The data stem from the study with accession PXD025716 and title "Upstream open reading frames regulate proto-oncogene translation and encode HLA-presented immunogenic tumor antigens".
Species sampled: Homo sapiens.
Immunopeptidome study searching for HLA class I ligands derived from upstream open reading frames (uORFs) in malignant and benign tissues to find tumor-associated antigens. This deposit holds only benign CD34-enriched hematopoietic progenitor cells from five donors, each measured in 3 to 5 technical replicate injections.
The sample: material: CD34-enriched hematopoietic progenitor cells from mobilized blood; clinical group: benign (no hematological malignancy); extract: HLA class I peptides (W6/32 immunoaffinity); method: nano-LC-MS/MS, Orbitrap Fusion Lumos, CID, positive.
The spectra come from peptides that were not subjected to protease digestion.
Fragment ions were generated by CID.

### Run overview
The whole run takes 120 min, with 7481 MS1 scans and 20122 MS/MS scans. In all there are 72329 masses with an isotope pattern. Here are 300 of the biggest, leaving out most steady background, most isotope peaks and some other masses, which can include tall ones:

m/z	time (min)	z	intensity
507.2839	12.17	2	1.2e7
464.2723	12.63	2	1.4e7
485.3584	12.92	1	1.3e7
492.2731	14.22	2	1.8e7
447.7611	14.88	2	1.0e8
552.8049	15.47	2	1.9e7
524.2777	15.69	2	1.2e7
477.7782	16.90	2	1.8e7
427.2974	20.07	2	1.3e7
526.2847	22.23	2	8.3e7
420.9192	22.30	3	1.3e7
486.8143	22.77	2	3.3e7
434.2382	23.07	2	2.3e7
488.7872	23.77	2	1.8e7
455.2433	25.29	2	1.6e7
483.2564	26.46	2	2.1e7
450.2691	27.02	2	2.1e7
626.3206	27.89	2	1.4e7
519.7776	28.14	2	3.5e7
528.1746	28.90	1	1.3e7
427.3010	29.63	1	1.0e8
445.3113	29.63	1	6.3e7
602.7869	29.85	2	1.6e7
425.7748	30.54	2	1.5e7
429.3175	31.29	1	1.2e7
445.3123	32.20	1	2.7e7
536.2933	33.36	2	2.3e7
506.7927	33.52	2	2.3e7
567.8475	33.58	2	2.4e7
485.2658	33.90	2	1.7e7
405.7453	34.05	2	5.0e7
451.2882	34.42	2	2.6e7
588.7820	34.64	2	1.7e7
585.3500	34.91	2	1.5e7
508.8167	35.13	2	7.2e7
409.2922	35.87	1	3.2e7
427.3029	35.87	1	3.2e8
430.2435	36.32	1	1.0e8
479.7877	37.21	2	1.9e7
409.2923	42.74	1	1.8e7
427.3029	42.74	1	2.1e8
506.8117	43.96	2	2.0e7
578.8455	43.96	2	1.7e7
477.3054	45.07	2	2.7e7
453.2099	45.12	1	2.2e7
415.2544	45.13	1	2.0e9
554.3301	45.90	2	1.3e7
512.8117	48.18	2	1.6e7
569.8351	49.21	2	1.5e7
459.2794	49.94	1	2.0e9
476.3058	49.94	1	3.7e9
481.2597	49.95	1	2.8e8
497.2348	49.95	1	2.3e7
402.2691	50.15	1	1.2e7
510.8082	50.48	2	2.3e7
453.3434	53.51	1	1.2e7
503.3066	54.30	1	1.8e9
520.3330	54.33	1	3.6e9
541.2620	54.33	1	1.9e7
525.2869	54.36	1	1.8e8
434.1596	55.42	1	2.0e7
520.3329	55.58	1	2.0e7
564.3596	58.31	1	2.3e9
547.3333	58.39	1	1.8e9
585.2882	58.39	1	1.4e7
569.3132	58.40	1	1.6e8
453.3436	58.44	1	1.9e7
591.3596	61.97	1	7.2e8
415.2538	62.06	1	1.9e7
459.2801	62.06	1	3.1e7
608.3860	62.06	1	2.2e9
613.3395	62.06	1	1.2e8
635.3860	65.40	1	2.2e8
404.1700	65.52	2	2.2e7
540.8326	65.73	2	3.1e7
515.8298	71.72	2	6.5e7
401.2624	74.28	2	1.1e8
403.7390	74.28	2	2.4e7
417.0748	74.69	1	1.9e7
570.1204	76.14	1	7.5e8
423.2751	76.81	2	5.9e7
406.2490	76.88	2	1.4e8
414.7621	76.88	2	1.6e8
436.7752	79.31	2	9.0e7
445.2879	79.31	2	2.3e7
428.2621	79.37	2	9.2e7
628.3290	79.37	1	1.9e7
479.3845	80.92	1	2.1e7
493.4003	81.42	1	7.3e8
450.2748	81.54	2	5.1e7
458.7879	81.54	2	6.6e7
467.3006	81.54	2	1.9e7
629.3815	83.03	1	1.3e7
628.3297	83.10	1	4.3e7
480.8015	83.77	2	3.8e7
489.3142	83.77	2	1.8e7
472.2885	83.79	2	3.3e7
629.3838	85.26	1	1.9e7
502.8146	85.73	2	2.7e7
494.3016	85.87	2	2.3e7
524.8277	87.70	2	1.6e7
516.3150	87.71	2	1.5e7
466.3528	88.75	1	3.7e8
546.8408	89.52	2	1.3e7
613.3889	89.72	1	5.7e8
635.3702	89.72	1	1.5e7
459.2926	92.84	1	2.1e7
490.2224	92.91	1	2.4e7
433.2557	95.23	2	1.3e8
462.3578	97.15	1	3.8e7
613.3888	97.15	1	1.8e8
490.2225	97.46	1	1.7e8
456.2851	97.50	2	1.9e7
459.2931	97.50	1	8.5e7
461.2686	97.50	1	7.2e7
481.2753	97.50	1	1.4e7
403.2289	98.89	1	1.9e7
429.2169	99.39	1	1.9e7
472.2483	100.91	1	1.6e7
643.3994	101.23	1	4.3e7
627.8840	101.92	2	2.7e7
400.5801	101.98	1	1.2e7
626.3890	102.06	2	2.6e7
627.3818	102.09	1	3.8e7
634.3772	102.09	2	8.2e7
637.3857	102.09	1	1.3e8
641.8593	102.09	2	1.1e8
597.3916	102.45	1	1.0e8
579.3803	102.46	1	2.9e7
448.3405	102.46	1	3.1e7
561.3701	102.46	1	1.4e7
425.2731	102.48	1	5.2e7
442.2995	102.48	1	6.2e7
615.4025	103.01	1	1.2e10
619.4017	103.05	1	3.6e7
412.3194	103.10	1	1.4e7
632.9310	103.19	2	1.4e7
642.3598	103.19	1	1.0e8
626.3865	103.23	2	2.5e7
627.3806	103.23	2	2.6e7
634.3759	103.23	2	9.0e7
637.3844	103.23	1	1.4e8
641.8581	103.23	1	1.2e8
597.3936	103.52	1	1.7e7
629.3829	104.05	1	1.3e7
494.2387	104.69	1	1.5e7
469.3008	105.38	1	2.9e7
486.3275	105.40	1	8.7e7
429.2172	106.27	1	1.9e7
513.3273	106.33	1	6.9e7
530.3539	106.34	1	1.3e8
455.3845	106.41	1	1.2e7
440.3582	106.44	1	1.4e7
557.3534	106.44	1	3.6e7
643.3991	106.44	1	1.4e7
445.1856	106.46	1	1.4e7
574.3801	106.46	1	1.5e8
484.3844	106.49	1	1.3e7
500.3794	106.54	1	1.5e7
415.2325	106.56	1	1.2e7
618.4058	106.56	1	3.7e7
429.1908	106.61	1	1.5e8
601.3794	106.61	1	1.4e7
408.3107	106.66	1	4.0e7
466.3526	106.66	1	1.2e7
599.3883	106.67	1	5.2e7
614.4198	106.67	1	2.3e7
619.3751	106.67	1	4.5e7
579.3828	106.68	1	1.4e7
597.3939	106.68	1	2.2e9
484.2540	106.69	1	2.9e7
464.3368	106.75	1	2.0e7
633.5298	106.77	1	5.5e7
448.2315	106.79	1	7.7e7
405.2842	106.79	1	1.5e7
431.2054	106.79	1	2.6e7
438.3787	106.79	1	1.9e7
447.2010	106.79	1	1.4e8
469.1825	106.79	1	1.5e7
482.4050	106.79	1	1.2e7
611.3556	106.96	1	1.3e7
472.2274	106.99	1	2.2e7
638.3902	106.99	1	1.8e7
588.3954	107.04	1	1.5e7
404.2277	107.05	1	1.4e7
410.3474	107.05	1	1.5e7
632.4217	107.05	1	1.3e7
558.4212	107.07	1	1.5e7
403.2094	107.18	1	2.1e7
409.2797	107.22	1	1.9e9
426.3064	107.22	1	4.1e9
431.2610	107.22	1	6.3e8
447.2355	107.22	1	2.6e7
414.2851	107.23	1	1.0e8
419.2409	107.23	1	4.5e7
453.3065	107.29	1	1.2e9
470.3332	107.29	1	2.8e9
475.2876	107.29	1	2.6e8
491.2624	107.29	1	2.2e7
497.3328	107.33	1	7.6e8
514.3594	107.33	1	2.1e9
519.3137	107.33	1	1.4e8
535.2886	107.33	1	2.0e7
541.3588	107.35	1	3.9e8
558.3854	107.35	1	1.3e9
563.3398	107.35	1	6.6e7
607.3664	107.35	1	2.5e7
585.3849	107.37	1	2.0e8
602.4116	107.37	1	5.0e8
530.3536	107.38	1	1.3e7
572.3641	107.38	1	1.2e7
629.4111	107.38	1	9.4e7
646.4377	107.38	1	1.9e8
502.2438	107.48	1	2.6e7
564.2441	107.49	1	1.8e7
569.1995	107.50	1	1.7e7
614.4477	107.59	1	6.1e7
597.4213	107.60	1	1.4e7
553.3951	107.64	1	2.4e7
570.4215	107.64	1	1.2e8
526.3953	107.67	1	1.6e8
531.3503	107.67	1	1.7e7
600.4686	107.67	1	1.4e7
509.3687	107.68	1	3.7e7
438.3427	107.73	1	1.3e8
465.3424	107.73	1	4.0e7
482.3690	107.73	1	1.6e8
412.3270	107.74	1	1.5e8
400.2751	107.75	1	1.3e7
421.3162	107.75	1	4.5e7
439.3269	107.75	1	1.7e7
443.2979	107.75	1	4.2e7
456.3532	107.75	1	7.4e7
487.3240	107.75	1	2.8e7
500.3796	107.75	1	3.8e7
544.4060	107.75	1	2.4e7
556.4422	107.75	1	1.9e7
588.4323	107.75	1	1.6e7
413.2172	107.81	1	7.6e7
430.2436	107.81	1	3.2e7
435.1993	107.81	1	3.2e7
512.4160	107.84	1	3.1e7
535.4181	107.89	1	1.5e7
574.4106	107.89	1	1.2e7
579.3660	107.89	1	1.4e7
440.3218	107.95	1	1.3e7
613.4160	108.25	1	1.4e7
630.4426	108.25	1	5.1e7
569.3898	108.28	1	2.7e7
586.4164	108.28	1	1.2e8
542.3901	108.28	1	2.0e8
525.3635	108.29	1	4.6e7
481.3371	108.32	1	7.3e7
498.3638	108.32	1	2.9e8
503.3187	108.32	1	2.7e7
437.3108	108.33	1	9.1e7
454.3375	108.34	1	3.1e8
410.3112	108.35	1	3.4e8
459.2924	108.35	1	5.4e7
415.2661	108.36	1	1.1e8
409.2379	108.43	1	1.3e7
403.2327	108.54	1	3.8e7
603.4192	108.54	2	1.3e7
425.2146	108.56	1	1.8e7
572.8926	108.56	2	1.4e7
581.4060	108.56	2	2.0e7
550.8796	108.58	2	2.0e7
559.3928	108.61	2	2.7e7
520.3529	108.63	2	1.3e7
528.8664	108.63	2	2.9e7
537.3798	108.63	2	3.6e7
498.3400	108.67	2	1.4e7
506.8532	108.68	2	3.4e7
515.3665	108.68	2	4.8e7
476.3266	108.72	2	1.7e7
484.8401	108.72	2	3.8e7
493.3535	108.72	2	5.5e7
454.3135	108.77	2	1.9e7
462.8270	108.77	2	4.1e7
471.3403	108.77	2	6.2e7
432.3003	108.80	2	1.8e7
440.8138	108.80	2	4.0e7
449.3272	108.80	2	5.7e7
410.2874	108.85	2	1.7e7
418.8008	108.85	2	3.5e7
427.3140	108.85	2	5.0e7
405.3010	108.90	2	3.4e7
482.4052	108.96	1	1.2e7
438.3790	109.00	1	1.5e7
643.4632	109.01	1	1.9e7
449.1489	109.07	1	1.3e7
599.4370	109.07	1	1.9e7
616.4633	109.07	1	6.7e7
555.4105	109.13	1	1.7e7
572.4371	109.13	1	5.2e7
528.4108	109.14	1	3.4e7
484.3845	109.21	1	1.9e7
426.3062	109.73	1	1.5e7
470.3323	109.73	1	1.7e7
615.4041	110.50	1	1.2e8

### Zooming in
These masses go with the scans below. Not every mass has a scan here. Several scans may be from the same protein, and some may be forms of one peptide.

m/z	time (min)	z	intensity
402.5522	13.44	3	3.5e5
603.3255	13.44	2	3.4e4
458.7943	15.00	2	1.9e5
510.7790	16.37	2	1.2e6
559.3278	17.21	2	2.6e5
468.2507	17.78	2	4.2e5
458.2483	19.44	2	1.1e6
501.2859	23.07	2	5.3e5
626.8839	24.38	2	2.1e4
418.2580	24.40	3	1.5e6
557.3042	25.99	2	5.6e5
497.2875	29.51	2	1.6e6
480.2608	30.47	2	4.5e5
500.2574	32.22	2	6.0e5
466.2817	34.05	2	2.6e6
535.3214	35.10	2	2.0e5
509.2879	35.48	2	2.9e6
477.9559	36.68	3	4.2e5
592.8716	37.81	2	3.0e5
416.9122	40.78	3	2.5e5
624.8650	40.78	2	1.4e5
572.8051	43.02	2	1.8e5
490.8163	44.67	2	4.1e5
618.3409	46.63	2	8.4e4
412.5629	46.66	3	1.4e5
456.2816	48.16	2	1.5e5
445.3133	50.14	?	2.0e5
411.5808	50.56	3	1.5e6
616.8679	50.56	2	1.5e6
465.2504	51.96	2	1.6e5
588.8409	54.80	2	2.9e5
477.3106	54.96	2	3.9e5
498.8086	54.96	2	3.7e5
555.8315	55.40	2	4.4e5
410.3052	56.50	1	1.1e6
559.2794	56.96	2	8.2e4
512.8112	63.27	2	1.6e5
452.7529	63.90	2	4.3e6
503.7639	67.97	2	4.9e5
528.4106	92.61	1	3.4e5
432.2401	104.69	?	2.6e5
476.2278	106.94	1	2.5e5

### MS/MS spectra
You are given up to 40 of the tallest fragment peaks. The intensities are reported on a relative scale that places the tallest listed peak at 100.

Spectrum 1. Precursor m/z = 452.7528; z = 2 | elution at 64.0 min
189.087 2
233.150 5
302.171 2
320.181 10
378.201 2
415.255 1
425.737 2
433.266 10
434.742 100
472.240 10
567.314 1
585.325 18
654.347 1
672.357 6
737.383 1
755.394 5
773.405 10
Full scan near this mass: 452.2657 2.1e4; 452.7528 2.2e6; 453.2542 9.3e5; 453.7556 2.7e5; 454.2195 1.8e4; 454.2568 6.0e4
Labelled peaks: 233.150 is y2 +TL, 320.181 is y3 +S, 433.266 is y4 +I, 472.240 is b4, 585.325 is b5 +I, 672.357 is b6 +S, 773.405 is b7 +T, 302.171 is y3-18, 415.255 is y4-18, 567.314 is b5-18, 654.347 is b6-18, 755.394 is b7-18, 378.201 is b7-18^2, 189.087 is int(ST)
Possible peptides:
1) KEDVISTL | 0.75
2) QETLLSTI | 0.05
Another sequence also explains some of the peaks.

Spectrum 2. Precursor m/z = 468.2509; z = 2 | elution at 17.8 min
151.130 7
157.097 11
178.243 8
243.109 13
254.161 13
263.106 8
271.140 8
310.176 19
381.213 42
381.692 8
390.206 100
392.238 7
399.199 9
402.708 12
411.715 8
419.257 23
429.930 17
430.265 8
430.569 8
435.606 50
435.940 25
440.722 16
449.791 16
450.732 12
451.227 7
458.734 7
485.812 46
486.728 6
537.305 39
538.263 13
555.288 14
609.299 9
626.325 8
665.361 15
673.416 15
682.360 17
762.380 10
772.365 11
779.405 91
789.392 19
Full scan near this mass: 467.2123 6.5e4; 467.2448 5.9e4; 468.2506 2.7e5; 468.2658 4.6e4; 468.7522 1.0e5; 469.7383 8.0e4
Labelled peaks: 310.176 is y2 +YK, 381.213 is y3 +A, 537.305 is y5 +GV, 665.361 is y6 +Q, 779.405 is y7 +N, 390.206 is y7^2, 157.097 is b2 +GV, 271.140 is b3 +N, 399.199 is b4 +Q, 555.288 is b6 +GV, 626.325 is b7 +A, 789.392 is b8 +Y, 762.380 is y7-17, 381.692 is y7-17^2, 538.263 is b6-17, 609.299 is b7-17, 772.365 is b8-17, 243.109 is int(NQ)
Possible peptides:
1) GVNQGVAYK | 0.99

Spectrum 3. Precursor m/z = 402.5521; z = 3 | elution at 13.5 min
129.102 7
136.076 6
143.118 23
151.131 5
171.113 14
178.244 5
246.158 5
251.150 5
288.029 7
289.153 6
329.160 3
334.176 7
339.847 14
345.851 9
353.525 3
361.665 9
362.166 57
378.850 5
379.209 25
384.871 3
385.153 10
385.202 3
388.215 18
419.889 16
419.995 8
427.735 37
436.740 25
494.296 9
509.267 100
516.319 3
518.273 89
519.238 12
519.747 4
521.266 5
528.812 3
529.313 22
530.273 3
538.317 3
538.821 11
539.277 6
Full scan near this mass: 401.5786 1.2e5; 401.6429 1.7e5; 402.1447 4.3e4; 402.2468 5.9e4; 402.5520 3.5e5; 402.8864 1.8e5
Labelled peaks: 388.215 is y6^2, 436.740 is y7^2 +P, 518.273 is y8^2 +Y, 345.851 is y8^3, 171.113 is b2 +GI, 334.176 is b3 +Y, 530.273 is b9^2, 129.102 is y1-18, 379.209 is y6-18^2, 427.735 is y7-18^2, 509.267 is y8-18^2, 521.266 is b9-18^2, 143.118 is a2, 136.076 is Imm-Y
Possible peptides:
1) GIYPHEPKHK | 0.90

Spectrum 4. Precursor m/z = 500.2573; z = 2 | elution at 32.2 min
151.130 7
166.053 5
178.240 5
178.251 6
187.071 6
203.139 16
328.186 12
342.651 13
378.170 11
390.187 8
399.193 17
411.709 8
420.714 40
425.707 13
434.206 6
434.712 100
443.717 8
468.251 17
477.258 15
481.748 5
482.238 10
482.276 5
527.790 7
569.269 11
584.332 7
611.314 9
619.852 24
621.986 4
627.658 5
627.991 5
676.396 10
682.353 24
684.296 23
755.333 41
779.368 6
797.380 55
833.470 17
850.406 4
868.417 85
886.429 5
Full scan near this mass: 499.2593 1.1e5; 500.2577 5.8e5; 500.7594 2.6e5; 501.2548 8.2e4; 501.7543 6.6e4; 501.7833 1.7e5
Labelled peaks: 203.139 is y2 +AL, 886.429 is y8, 443.717 is y8^2, 482.276 is b4, 611.314 is b5 +E, 682.353 is b6 +A, 797.380 is b7 +D, 399.193 is b7^2, 868.417 is b8 +A, 434.712 is b8^2, 779.368 is b7-18, 390.187 is b7-18^2, 850.406 is b8-18, 425.707 is b8-18^2, 187.071 is int(AD), 569.269 is int(PRDEA), 684.296 is int(PRDEAD)
Possible peptides:
1) LPRDEADAL | 0.99

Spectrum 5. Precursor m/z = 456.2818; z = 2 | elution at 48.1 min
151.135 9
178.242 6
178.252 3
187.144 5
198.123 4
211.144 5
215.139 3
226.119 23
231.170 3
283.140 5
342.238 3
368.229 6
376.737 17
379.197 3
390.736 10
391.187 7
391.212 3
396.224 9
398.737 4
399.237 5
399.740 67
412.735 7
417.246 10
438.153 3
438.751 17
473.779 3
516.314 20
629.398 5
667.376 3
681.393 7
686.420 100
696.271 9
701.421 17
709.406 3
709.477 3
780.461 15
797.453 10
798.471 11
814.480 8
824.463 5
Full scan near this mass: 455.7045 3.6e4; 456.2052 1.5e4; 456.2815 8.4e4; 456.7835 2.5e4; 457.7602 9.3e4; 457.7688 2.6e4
Labelled peaks: 231.170 is y2 +VL, 701.421 is y7, 798.471 is y8 +P, 399.740 is y8^2, 211.144 is b2 +LP, 681.393 is b7, 780.461 is b8 +V, 390.736 is b8^2
Possible peptides:
1) LPGDKGLVL | 0.99

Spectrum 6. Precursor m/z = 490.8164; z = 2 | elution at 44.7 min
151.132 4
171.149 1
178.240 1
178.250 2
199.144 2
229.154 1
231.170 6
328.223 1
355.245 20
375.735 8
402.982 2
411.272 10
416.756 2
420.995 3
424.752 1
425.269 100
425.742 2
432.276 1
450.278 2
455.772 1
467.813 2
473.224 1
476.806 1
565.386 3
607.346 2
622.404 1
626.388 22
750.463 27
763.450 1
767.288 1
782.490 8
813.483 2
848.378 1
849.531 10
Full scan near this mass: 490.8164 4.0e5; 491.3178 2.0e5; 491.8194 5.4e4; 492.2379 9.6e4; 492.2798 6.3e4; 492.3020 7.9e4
Labelled peaks: 231.170 is y2 +VL, 626.388 is y6, 782.490 is y7 +R, 199.144 is b2 +VV, 355.245 is b3 +R, 565.386 is b5 +PL, 622.404 is b6 +G, 750.463 is b7 +Q, 375.735 is b7^2, 849.531 is b8 +V, 425.269 is b8^2, 416.756 is b8-17^2, 171.149 is a2
Possible peptides:
1) VVRPLGQVL | 0.99

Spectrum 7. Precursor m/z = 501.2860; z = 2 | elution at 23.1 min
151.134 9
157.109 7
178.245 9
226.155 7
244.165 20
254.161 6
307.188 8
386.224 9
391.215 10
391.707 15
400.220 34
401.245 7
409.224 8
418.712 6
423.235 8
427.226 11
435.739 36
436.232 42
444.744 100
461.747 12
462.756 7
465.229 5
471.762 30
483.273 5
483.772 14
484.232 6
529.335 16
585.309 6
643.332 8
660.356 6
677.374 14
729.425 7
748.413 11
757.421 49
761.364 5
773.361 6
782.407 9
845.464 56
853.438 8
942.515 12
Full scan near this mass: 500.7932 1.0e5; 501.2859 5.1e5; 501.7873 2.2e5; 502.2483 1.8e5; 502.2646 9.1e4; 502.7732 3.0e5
Labelled peaks: 677.374 is y6, 748.413 is y7 +A, 845.464 is y8 +P, 423.235 is y8^2, 254.161 is b2 +RP, 643.332 is b6, 400.220 is b7^2 +R, 435.739 is b8^2 +A, 307.188 is b3-18, 782.407 is b7-17, 391.215 is b7-18^2, 391.707 is b7-17^2, 853.438 is b8-17, 427.226 is b8-17^2
Possible peptides:
1) RPAFGNRAL | 0.99

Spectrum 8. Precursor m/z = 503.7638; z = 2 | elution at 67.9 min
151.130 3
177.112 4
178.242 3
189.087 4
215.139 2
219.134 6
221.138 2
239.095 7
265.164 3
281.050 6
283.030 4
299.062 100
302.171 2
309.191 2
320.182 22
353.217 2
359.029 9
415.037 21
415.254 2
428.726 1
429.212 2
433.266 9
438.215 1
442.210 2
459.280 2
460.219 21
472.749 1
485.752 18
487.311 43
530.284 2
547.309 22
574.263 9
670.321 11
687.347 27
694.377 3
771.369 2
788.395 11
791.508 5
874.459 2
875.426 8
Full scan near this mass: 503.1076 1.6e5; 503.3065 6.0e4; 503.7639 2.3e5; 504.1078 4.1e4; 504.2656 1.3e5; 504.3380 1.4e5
Labelled peaks: 219.134 is y2 +SL, 320.182 is y3 +T, 433.266 is y4 +I, 547.309 is y5 +N, 694.377 is y6 +F, 460.219 is b5, 574.263 is b6 +N, 687.347 is b7 +I, 788.395 is b8 +T, 875.426 is b9 +S, 302.171 is y3-18, 415.254 is y4-18, 530.284 is y5-17, 442.210 is b5-18, 670.321 is b7-17, 771.369 is b8-17
Possible peptides:
1) GPSAFNITSL | 0.99

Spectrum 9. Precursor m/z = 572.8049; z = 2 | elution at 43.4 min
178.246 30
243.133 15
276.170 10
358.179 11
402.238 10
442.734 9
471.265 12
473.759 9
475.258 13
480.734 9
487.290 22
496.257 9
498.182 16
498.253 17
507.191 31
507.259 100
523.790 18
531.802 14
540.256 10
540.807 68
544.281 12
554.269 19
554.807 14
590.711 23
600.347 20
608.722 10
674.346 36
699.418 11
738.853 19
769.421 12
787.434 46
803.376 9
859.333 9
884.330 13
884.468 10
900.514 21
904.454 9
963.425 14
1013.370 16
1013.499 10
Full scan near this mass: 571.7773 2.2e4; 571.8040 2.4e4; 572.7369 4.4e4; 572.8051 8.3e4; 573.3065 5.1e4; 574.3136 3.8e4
Labelled peaks: 674.346 is y5, 787.434 is y6 +L, 900.514 is y7 +L, 358.179 is b3 +M[Oxidation]PL, 471.265 is b4 +L, 884.468 is b7 +RQE, 442.734 is b7^2, 1013.499 is b8 +E, 507.259 is b8^2, 243.133 is y2-18, 769.421 is y6-18, 498.253 is b8-18^2, 540.807 is p-64^2
Possible peptides:
1) M[Oxidation]PLLRQEEL | 0.99

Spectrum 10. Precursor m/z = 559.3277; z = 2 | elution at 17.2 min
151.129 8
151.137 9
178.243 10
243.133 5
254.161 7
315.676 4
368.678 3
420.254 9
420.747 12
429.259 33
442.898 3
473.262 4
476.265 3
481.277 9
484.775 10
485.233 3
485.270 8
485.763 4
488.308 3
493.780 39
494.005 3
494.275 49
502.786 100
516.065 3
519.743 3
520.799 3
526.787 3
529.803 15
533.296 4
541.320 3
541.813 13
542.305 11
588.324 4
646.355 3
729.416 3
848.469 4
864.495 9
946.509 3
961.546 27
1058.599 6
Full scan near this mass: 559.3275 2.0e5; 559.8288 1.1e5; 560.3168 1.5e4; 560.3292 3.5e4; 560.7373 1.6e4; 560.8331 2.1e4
Labelled peaks: 488.308 is y4, 864.495 is y7 +GYR, 961.546 is y8 +P, 481.277 is y8^2, 254.161 is b2 +RP, 315.676 is b5^2 +GYR, 729.416 is b6 +V, 429.259 is b7^2 +K, 493.780 is b8^2 +E, 243.133 is y2-18, 420.254 is b7-18^2, 420.747 is b7-17^2, 484.775 is b8-18^2, 485.270 is b8-17^2, 476.265 is int(GYRV)
Possible peptides:
1) RPGYRVKEI | 0.99

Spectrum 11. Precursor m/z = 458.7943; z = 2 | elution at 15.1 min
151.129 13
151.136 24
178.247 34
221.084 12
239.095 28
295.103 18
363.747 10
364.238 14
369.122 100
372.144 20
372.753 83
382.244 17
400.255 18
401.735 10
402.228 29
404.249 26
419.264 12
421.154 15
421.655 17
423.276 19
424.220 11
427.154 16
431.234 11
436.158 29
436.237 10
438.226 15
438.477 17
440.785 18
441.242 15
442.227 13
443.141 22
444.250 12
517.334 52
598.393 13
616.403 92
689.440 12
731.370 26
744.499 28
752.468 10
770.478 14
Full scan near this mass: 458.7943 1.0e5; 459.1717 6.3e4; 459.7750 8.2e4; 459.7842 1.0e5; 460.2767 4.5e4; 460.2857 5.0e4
Labelled peaks: 404.249 is y4, 517.334 is y5 +L, 616.403 is y6 +V, 744.499 is y7 +K, 372.753 is y7^2, 423.276 is y8^2 +T, 400.255 is b4, 770.478 is b8, 598.393 is y6-18, 363.747 is y7-18^2, 364.238 is y7-17^2, 382.244 is b4-18, 752.468 is b8-18
Possible peptides:
1) ATKVLGTVK | 0.99

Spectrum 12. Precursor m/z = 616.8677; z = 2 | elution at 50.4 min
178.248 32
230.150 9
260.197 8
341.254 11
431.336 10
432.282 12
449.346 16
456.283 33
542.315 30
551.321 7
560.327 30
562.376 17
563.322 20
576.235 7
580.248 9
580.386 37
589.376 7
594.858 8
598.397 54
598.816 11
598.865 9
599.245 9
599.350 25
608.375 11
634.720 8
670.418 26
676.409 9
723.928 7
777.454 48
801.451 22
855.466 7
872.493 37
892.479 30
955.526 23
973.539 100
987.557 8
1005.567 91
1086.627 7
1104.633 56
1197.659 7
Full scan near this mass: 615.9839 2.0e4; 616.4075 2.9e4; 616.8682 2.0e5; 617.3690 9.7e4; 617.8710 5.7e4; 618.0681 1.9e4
Labelled peaks: 260.197 is y2 +KL, 432.282 is y4 +AT, 563.322 is y5 +M, 676.409 is y6 +I, 777.454 is y7 +T, 892.479 is y8 +D, 1005.567 is y9 +L, 1104.633 is y10 +V, 341.254 is b3 +KVL, 456.283 is b4 +D, 670.418 is b6 +TI, 801.451 is b7 +M, 872.493 is b8 +A, 973.539 is b9 +T, 551.321 is b10^2 +K, 987.557 is y9-18, 1086.627 is y10-18, 855.466 is b8-17, 955.526 is b9-18, 542.315 is b10-18^2, 230.150 is int(TK)
Possible peptides:
1) KVLDTIMATKL | 0.99

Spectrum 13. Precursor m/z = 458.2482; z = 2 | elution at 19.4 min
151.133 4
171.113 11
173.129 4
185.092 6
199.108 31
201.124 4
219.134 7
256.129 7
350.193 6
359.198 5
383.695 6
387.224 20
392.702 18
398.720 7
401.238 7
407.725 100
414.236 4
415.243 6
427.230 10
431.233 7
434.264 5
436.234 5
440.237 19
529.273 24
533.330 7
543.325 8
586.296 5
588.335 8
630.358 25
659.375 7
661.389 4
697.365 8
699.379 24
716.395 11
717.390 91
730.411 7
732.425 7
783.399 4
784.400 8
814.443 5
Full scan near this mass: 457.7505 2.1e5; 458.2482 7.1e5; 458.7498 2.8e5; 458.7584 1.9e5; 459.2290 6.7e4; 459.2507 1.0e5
Labelled peaks: 219.134 is y2 +SL, 387.224 is y4 +PA, 543.325 is y5 +R, 630.358 is y6 +S, 717.390 is y7 +S, 359.198 is y7^2, 814.443 is y8 +P, 407.725 is y8^2, 199.108 is b2 +TP, 529.273 is b5 +SSR, 697.365 is b7 +PA, 784.400 is b8 +S, 392.702 is b8^2, 201.124 is y2-18, 699.379 is y7-18, 350.193 is y7-18^2, 398.720 is y8-18^2, 383.695 is b8-18^2, 171.113 is a2
Possible peptides:
1) TPSSRPASL | 0.99
Probable second peptide in the scan: SPAAEKAQL, charge 2, m/z 457.75; its peaks: 185.092 is b2, 256.129 is b3, 588.335 is y5, 659.375 is y6, 730.411 is y7, 783.399 is b8

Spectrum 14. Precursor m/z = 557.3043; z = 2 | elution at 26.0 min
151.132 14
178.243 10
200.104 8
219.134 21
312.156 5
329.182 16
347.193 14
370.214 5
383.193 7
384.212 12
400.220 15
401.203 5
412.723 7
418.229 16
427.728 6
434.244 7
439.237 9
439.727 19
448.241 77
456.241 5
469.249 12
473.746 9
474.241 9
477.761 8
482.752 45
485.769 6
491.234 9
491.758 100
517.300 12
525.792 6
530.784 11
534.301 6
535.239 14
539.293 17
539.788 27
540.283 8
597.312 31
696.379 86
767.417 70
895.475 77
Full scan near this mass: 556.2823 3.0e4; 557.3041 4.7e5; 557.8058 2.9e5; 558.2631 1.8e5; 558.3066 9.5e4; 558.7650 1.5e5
Labelled peaks: 219.134 is y2 +SL, 347.193 is y3 +Q, 418.229 is y4 +A, 517.300 is y5 +V, 469.249 is b5, 597.312 is b6 +Q, 696.379 is b7 +V, 767.417 is b8 +A, 384.212 is b8^2, 895.475 is b9 +Q, 448.241 is b9^2, 491.758 is b10^2 +S, 329.182 is y3-18, 400.220 is y4-18, 401.203 is y4-17, 439.237 is b9-18^2, 439.727 is b9-17^2, 482.752 is b10-18^2, 200.104 is int(AQ)
Possible peptides:
1) GPRSAQVAQSL | 0.99

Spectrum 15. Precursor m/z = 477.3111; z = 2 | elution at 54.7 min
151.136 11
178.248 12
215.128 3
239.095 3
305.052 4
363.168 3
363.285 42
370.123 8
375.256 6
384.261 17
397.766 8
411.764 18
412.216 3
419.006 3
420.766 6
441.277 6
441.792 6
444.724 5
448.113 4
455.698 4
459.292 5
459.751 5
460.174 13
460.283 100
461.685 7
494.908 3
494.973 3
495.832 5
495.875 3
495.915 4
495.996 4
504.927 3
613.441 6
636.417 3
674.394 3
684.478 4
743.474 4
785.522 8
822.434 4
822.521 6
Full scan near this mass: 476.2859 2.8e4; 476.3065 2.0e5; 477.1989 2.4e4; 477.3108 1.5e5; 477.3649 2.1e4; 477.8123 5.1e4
Labelled peaks: 613.441 is y5, 684.478 is y6 +A, 785.522 is y7 +T, 441.792 is y8^2 +P, 822.521 is b8, 411.764 is b8^2, 384.261 is y7-18^2
Possible peptides:
1) APTAVRLLL | 0.99

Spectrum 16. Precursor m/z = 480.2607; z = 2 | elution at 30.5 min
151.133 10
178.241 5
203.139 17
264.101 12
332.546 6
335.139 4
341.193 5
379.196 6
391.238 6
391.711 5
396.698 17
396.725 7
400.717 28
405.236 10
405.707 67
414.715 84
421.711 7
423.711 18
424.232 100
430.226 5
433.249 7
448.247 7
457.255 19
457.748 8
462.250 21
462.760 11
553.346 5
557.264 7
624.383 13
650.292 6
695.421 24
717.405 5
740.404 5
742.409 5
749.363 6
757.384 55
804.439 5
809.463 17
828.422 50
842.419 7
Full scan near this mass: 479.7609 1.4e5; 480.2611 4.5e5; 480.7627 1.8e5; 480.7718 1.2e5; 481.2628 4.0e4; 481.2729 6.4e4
Labelled peaks: 203.139 is y2 +AL, 341.193 is b3 +SPR, 557.264 is b5 +ES, 757.384 is b7 +SL, 379.196 is b7^2, 828.422 is b8 +A, 414.715 is b8^2, 405.707 is b8-18^2
Possible peptides:
1) SPRESSLAL | 0.99

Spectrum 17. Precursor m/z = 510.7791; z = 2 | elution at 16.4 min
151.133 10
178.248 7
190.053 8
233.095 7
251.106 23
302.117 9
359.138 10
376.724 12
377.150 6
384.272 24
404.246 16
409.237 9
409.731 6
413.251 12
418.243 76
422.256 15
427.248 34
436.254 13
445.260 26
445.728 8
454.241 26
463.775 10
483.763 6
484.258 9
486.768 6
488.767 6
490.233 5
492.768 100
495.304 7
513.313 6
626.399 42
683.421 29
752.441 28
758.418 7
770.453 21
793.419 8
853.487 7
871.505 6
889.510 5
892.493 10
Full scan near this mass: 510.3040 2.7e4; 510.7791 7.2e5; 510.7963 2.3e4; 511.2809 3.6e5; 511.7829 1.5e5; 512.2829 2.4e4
Labelled peaks: 251.106 is y2 +TM, 384.272 is b3 +RVK, 513.313 is b4 +E, 626.399 is b5 +I, 683.421 is b6 +G, 770.453 is b7 +S, 871.505 is b8 +T, 436.254 is b8^2, 233.095 is y2-18, 377.150 is y4-18, 490.233 is y5-18, 495.304 is b4-18, 752.441 is b7-18, 376.724 is b7-18^2, 853.487 is b8-18, 427.248 is b8-18^2
Possible peptides:
1) RVKEIGSTM | 0.99

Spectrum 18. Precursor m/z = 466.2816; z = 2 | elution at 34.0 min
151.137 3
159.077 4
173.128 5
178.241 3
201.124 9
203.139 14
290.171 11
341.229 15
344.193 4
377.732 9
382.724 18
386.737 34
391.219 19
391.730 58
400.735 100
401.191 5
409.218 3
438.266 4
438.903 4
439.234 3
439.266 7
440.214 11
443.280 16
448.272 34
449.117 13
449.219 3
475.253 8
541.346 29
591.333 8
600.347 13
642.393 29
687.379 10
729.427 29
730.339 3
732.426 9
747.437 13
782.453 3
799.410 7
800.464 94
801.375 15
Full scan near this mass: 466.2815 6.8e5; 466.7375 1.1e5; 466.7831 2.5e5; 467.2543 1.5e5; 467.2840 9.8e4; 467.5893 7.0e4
Labelled peaks: 203.139 is y2 +AL, 290.171 is y3 +S, 391.219 is y4 +T, 591.333 is y6 +TV, 747.437 is y7 +R, 341.229 is b3 +AIR, 541.346 is b5 +TV, 642.393 is b6 +T, 729.427 is b7 +S, 800.464 is b8 +A, 400.735 is b8^2, 782.453 is b8-18, 391.730 is b8-18^2, 159.077 is int(SA), 173.128 is int(TV-28), 201.124 is int(TV)
Possible peptides:
1) AIRTVTSAL | 0.99

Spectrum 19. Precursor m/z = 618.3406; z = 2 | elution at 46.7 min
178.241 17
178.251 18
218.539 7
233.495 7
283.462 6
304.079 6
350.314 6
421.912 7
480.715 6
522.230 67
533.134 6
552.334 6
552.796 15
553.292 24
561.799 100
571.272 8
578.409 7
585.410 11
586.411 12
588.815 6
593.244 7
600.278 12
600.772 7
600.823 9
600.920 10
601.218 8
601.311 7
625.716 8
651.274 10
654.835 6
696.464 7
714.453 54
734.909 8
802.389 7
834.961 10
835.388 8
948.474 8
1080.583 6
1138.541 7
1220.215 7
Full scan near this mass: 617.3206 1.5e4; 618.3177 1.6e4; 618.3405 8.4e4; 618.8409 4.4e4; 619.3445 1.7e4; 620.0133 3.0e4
Labelled peaks: 585.410 is y5, 714.453 is y6 +E, 522.230 is b4, 651.274 is b5 +E, 835.388 is b7 +AI, 948.474 is b8 +L, 552.796 is b9^2 +R
Possible peptides:
1) RSYDEAILRL | 0.95

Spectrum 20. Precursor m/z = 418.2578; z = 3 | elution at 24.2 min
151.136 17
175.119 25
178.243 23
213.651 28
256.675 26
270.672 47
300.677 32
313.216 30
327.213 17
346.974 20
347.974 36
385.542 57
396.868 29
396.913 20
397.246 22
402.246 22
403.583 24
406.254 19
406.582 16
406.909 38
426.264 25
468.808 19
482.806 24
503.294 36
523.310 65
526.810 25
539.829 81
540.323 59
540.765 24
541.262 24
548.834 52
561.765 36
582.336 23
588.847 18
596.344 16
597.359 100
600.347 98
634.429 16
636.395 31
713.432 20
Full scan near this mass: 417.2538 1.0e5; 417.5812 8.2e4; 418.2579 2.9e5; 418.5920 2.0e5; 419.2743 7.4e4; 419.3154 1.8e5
Labelled peaks: 175.119 is y1 +R, 402.246 is y3 +IN, 503.294 is y4 +T, 600.347 is y5 +P, 300.677 is y5^2, 713.432 is y6 +L, 548.834 is y9^2 +LRN, 213.651 is b3^2 +RLR, 270.672 is b4^2 +N, 327.213 is b5^2 +L, 426.264 is b7^2 +PT, 482.806 is b8^2 +I, 539.829 is b9^2 +N, 582.336 is y5-18, 540.323 is y9-17^2, 523.310 is b4-17, 636.395 is b5-17
Possible peptides:
1) RLRNLPTINR | 0.99

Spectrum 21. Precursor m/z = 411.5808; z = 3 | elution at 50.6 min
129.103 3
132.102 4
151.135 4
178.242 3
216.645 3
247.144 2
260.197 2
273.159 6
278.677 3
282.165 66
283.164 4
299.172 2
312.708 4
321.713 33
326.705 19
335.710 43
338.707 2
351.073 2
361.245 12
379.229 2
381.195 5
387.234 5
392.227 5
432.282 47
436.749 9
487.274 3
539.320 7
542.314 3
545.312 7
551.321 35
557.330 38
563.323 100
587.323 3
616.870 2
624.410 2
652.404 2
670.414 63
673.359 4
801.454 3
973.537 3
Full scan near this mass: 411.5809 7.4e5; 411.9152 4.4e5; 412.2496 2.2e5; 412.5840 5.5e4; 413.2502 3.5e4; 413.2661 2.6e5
The same neutral mass as scan 12, at another charge and at about the same time. Shared peaks include scan 12's b6, b7, b9, b10^2, y2, y4 and y5.
Labelled peaks: 132.102 is y1 +L, 260.197 is y2 +K, 361.245 is y3 +T, 432.282 is y4 +A, 216.645 is y4^2, 563.323 is y5 +M, 282.165 is y5^2, 338.707 is y6^2 +I, 557.330 is b5, 670.414 is b6 +I, 335.710 is b6^2, 801.454 is b7 +M, 436.749 is b8^2 +A, 973.537 is b9 +T, 487.274 is b9^2, 551.321 is b10^2 +K, 545.312 is y5-18, 273.159 is y5-18^2, 539.320 is b5-18, 652.404 is b6-18, 326.705 is b6-18^2, 392.227 is b7-18^2, 542.314 is b10-18^2, 616.870 is p^2
Possible peptides:
1) KVLDTIMATKL | 0.99

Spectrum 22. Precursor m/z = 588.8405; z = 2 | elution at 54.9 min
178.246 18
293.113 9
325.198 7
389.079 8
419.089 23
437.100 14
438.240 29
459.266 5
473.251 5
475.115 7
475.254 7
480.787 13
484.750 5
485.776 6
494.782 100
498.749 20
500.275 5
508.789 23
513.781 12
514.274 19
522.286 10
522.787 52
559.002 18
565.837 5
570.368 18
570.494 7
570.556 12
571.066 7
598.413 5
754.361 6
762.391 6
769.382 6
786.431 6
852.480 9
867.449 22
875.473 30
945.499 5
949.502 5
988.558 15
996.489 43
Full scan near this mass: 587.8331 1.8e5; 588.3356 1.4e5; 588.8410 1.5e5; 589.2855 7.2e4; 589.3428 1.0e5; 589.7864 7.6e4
Labelled peaks: 852.480 is y8, 325.198 is b3 +APR, 762.391 is b7, 875.473 is b8 +L, 438.240 is b8^2, 988.558 is b9 +I, 494.782 is b9^2, 485.776 is b9-18^2
Possible peptides:
1) APRPPQDLIGL | 0.90

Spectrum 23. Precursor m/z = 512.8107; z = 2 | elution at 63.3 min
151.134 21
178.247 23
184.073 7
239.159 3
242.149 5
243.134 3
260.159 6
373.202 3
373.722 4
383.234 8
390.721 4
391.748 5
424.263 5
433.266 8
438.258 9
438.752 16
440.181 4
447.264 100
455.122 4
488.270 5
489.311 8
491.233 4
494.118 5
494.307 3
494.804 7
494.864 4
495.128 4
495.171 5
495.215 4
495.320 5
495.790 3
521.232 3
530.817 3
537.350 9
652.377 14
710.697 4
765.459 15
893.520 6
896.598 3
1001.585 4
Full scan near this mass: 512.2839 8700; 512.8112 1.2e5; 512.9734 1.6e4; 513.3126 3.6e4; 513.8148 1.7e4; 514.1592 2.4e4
Labelled peaks: 260.159 is y2 +QL, 488.270 is y4 +DL, 424.263 is b4, 537.350 is b5 +L, 652.377 is b6 +D, 765.459 is b7 +L, 383.234 is b7^2, 893.520 is b8 +Q, 447.264 is b8^2, 242.149 is y2-18, 243.134 is y2-17, 438.258 is b8-18^2, 438.752 is b8-17^2
Possible peptides:
1) GPRILDLQL | 0.99

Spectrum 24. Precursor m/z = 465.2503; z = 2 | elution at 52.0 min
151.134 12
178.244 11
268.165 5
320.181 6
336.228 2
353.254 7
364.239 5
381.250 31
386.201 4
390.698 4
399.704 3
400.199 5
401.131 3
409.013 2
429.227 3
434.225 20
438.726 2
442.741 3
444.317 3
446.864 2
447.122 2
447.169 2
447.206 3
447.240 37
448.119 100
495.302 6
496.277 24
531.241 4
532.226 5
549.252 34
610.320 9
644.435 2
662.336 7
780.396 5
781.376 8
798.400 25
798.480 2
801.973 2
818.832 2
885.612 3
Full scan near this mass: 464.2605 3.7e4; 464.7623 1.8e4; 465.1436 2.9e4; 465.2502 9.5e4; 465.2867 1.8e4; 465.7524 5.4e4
Labelled peaks: 320.181 is y3 +STL, 434.225 is y4 +N, 549.252 is y5 +D, 662.336 is y6 +L, 268.165 is b3 +GPI, 381.250 is b4 +L, 496.277 is b5 +D, 610.320 is b6 +N, 798.400 is b8 +ST, 531.241 is y5-18, 532.226 is y5-17, 780.396 is b8-18, 781.376 is b8-17, 353.254 is a4
Possible peptides:
1) GPILDNSTL | 0.99

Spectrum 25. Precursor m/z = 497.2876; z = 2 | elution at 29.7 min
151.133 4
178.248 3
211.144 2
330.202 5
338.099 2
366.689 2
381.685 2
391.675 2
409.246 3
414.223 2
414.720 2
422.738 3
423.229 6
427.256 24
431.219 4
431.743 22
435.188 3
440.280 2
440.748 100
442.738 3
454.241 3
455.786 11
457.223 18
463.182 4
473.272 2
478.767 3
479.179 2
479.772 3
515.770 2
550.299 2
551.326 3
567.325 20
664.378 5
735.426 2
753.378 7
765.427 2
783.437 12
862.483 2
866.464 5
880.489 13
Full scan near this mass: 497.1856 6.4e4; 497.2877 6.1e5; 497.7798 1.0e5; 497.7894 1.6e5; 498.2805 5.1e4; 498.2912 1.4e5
Labelled peaks: 330.202 is y3 +PTL, 427.256 is y4 +P, 783.437 is y7 +KNN, 880.489 is y8 +P, 440.748 is y8^2, 211.144 is b2 +IP, 567.325 is b5 +KNN, 664.378 is b6 +P, 862.483 is b8 +PT, 431.743 is b8^2, 409.246 is y4-18, 765.427 is y7-18, 550.299 is b5-17, 422.738 is b8-18^2, 423.229 is b8-17^2, 454.241 is int(PKNN)
Possible peptides:
1) IPKNNPPTL | 0.50
2) LPKNNPPTI | 0.50
The I/L forms fit the peaks equally well.

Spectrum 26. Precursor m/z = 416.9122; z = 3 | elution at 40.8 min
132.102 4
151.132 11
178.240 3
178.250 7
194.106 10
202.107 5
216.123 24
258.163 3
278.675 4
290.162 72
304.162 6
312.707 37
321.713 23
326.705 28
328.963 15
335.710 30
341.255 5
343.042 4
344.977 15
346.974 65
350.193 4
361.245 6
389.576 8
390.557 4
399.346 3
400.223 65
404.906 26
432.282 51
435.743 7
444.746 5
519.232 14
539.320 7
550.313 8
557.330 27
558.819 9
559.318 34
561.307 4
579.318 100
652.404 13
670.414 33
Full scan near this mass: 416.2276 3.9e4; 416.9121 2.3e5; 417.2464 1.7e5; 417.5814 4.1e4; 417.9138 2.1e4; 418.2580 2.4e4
Relative to scan 12, the neutral mass is about 15.99 Da heavier. The peaks in common include scan 12's b3, b6 and y4. Moved by the same mass, divided by the ion's charge: that scan's b10^2 to 559.318, y5 to 579.318.
Labelled peaks: 132.102 is y1 +L, 361.245 is y3 +TK, 432.282 is y4 +A, 579.318 is y5 +M[Oxidation], 290.162 is y5^2, 341.255 is b3 +KVL, 557.330 is b5 +DT, 670.414 is b6 +I, 335.710 is b6^2, 444.746 is b8^2 +M[Oxidation]A, 559.318 is b10^2 +TK, 561.307 is y5-18, 258.163 is y5-64^2, 539.320 is b5-18, 652.404 is b6-18, 326.705 is b6-18^2, 400.223 is b7-18^2, 435.743 is b8-18^2, 550.313 is b10-18^2
Possible peptides:
1) KVLDTIM[Oxidation]ATKL | 0.99

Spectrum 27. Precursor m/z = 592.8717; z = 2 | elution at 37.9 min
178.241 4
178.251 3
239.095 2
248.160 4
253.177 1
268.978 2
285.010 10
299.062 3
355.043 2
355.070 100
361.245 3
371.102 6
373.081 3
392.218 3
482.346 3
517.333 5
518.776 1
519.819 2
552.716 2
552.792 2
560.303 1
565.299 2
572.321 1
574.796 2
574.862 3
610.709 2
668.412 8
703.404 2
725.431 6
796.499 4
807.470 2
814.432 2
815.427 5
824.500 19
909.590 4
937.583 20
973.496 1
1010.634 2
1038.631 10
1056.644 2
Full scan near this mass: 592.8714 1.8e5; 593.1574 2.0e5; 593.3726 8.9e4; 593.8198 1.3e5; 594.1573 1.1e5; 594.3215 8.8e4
Labelled peaks: 248.160 is y2 +TK, 361.245 is y3 +L, 517.333 is y5 +GV, 703.404 is y7 +GE, 482.346 is b4, 668.412 is b6 +GE, 725.431 is b7 +G, 824.500 is b8 +V, 937.583 is b9 +L, 1038.631 is b10 +T, 519.819 is b10^2, 1010.634 is y10-18, 807.470 is b8-17, 796.499 is a8, 909.590 is a9
Possible peptides:
1) RVLLGEGVLTK | 0.50
2) RVLIGEGVLTK | 0.50
The I/L forms fit the peaks equally well.

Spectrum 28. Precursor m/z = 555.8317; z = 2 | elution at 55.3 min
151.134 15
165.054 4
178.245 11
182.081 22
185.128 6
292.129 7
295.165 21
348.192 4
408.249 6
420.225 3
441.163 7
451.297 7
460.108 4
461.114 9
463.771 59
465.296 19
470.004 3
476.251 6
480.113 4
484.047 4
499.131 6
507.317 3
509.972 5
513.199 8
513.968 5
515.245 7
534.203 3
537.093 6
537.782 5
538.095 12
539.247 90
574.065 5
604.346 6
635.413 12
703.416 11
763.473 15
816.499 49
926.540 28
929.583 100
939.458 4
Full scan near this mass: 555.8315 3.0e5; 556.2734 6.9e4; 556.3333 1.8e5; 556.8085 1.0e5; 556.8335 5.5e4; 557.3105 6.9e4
Labelled peaks: 182.081 is y1 +Y, 295.165 is y2 +L, 408.249 is y3 +L, 507.317 is y4 +V, 635.413 is y5 +K, 763.473 is y6 +Q, 926.540 is y7 +Y, 463.771 is y7^2, 185.128 is b2 +AL, 348.192 is b3 +Y, 476.251 is b4 +Q, 604.346 is b5 +K, 703.416 is b6 +V, 816.499 is b7 +L, 929.583 is b8 +L, 465.296 is b8^2, 292.129 is int(YQ), 420.225 is int(YQK)
Possible peptides:
1) ALYQKVLLY | 0.99

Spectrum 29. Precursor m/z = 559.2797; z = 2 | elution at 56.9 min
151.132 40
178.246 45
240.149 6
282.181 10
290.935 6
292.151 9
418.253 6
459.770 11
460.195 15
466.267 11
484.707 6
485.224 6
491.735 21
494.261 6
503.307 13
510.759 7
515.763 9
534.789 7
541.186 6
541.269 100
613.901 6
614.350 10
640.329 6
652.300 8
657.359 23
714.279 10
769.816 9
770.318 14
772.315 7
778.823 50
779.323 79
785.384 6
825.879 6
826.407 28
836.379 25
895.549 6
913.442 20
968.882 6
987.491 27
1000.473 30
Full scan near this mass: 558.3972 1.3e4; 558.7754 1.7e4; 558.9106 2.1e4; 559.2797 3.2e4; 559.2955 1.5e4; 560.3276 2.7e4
Labelled peaks: 292.151 is y3 +SSV, 652.300 is y6 +SSW, 836.379 is y8 +PS, 282.181 is b3 +APL, 466.267 is b5 +PS, 640.329 is b7 +SS, 826.407 is b8 +W, 913.442 is b9 +S, 1000.473 is b10 +S
Possible peptides:
1) APLPSSSWSSV | 0.99

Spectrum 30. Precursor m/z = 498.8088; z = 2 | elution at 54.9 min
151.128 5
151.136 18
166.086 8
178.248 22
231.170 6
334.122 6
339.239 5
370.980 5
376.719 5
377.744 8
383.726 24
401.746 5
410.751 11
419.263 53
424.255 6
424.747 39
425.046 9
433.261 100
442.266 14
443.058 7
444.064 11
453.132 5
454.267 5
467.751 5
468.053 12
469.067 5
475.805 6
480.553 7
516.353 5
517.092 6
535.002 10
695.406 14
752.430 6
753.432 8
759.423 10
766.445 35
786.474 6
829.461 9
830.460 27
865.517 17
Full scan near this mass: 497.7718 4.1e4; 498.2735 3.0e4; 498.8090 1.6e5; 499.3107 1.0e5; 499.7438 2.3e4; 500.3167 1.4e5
Labelled peaks: 231.170 is y2 +VL, 786.474 is y7, 442.266 is y8^2 +P, 339.239 is b3 +LPK, 454.267 is b4 +D, 695.406 is b6 +LQ, 766.445 is b7 +A, 383.726 is b7^2, 865.517 is b8 +V, 433.261 is b8^2, 424.255 is b8-18^2, 424.747 is b8-17^2
Possible peptides:
1) LPKDLQAVL | 0.99

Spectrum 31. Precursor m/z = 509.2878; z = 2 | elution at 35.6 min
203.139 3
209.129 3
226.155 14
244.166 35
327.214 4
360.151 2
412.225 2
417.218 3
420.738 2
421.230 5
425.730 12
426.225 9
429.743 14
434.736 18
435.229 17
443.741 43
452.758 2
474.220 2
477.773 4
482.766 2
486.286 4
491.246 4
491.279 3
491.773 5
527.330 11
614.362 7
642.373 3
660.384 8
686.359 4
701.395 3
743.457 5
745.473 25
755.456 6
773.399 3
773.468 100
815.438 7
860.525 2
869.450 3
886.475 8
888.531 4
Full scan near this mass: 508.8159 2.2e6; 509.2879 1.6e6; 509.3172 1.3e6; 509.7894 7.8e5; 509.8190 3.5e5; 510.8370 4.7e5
Labelled peaks: 203.139 is y2 +AL, 491.246 is y5 +SSN, 327.214 is b3 +GLR, 527.330 is b5 +SI, 614.362 is b6 +S, 701.395 is b7 +S, 815.438 is b8 +N, 886.475 is b9 +A, 443.741 is b9^2, 474.220 is y5-17, 869.450 is b9-17, 434.736 is b9-18^2, 435.229 is b9-17^2, 360.151 is int(SSNA)
Possible peptides:
1) GLRSISSNAL | 0.99

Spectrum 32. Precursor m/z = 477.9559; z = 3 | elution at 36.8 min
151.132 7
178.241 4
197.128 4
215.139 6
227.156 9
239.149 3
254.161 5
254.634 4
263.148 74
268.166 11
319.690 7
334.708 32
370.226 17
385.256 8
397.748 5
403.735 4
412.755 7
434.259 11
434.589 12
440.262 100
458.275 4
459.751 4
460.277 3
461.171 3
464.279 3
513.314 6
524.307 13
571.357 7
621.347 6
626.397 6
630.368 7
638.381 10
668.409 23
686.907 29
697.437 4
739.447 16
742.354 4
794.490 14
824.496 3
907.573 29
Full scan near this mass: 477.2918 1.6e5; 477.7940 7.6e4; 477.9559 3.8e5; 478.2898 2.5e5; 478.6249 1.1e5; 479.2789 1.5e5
Labelled peaks: 385.256 is y3 +PRL, 513.314 is y4 +Q, 626.397 is y5 +I, 697.437 is y6 +A, 794.490 is y7 +P, 397.748 is y7^2, 907.573 is y8 +L, 254.161 is b2 +RP, 263.148 is b4^2 +RD, 319.690 is b5^2 +L, 403.735 is b7^2 +PA, 460.277 is b8^2 +I, 524.307 is b9^2 +Q, 254.634 is b4-17^2, 621.347 is b5-17
Possible peptides:
1) RPRDLPAIQPRL | 0.99

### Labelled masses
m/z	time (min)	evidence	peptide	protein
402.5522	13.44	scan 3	GIYPHEPKHK	PES1
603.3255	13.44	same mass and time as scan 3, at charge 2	GIYPHEPKHK	PES1
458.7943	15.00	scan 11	ATKVLGTVK	YBX1 (or a close relative)
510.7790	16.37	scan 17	RVKEIGSTM	SAP18
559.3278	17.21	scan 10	RPGYRVKEI	SAP18
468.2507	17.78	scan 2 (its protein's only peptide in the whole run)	GVNQGVAYK	ASH2L (rests on one peptide)
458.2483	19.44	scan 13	TPSSRPASL	UBL7
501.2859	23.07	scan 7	RPAFGNRAL	CHST13
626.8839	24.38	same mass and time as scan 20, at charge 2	RLRNLPTINR	LGALS9
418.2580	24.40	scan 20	RLRNLPTINR	LGALS9
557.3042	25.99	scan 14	GPRSAQVAQSL	MDN1
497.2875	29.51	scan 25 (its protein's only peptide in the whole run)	IPKNNPPTL (I or L uncertain)	STK24 (or a close relative) (rests on one peptide)
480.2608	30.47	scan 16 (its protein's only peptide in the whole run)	SPRESSLAL	NCOR2 (rests on one peptide)
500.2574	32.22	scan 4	LPRDEADAL	APOL3
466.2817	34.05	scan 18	AIRTVTSAL	EHD2
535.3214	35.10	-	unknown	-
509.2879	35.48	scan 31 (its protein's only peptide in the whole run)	GLRSISSNAL	MTMR14 (rests on one peptide)
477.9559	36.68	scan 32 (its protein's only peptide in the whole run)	RPRDLPAIQPRL	PLPBP (rests on one peptide)
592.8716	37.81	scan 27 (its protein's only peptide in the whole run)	RVLLGEGVLTK (I or L uncertain)	PLEKHF1 (or a close relative) (rests on one peptide)
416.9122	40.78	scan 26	KVLDTIM[Oxidation]ATKL	PARP14
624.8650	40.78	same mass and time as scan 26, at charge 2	KVLDTIM[Oxidation]ATKL	PARP14
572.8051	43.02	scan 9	M[Oxidation]PLLRQEEL	EHD2
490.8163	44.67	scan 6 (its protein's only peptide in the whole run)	VVRPLGQVL	RALGAPB (rests on one peptide)
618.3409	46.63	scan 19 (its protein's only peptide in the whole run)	RSYDEAILRL	BTN2A2 (rests on one peptide)
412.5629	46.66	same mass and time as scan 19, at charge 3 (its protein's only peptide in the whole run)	RSYDEAILRL	BTN2A2 (rests on one peptide)
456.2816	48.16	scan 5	LPGDKGLVL	CANX
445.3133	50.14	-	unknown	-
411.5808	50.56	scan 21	KVLDTIMATKL	PARP14
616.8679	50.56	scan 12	KVLDTIMATKL	PARP14
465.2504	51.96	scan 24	GPILDNSTL	PPP2R1A
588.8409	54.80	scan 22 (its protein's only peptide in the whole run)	APRPPQDLIGL	SYMPK (rests on one peptide)
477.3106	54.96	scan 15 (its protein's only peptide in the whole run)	APTAVRLLL	ACSS1 (rests on one peptide)
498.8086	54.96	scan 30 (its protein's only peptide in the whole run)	LPKDLQAVL	DENND6B (rests on one peptide)
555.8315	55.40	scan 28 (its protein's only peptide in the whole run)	ALYQKVLLY	SLX4 (rests on one peptide)
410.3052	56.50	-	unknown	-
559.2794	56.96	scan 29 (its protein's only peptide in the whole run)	APLPSSSWSSV	REL (rests on one peptide)
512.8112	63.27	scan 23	GPRILDLQL	LARS1
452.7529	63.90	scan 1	KEDVISTL (uncertain)	-
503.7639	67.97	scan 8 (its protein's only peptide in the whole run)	GPSAFNITSL	WAC (rests on one peptide)
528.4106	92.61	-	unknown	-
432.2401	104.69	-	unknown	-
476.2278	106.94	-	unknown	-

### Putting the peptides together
- Scans 9 and 18: 2 peptides of EH domain-containing protein 2 (EHD2, Q9NZN4). These scans cover residues 17-25 and 394-402 of its 543 residues.
- Scans 10 and 17: 2 peptides of Histone deacetylase complex subunit SAP18 (SAP18, O00422). These scans cover residues 98-110 of its 153 residues.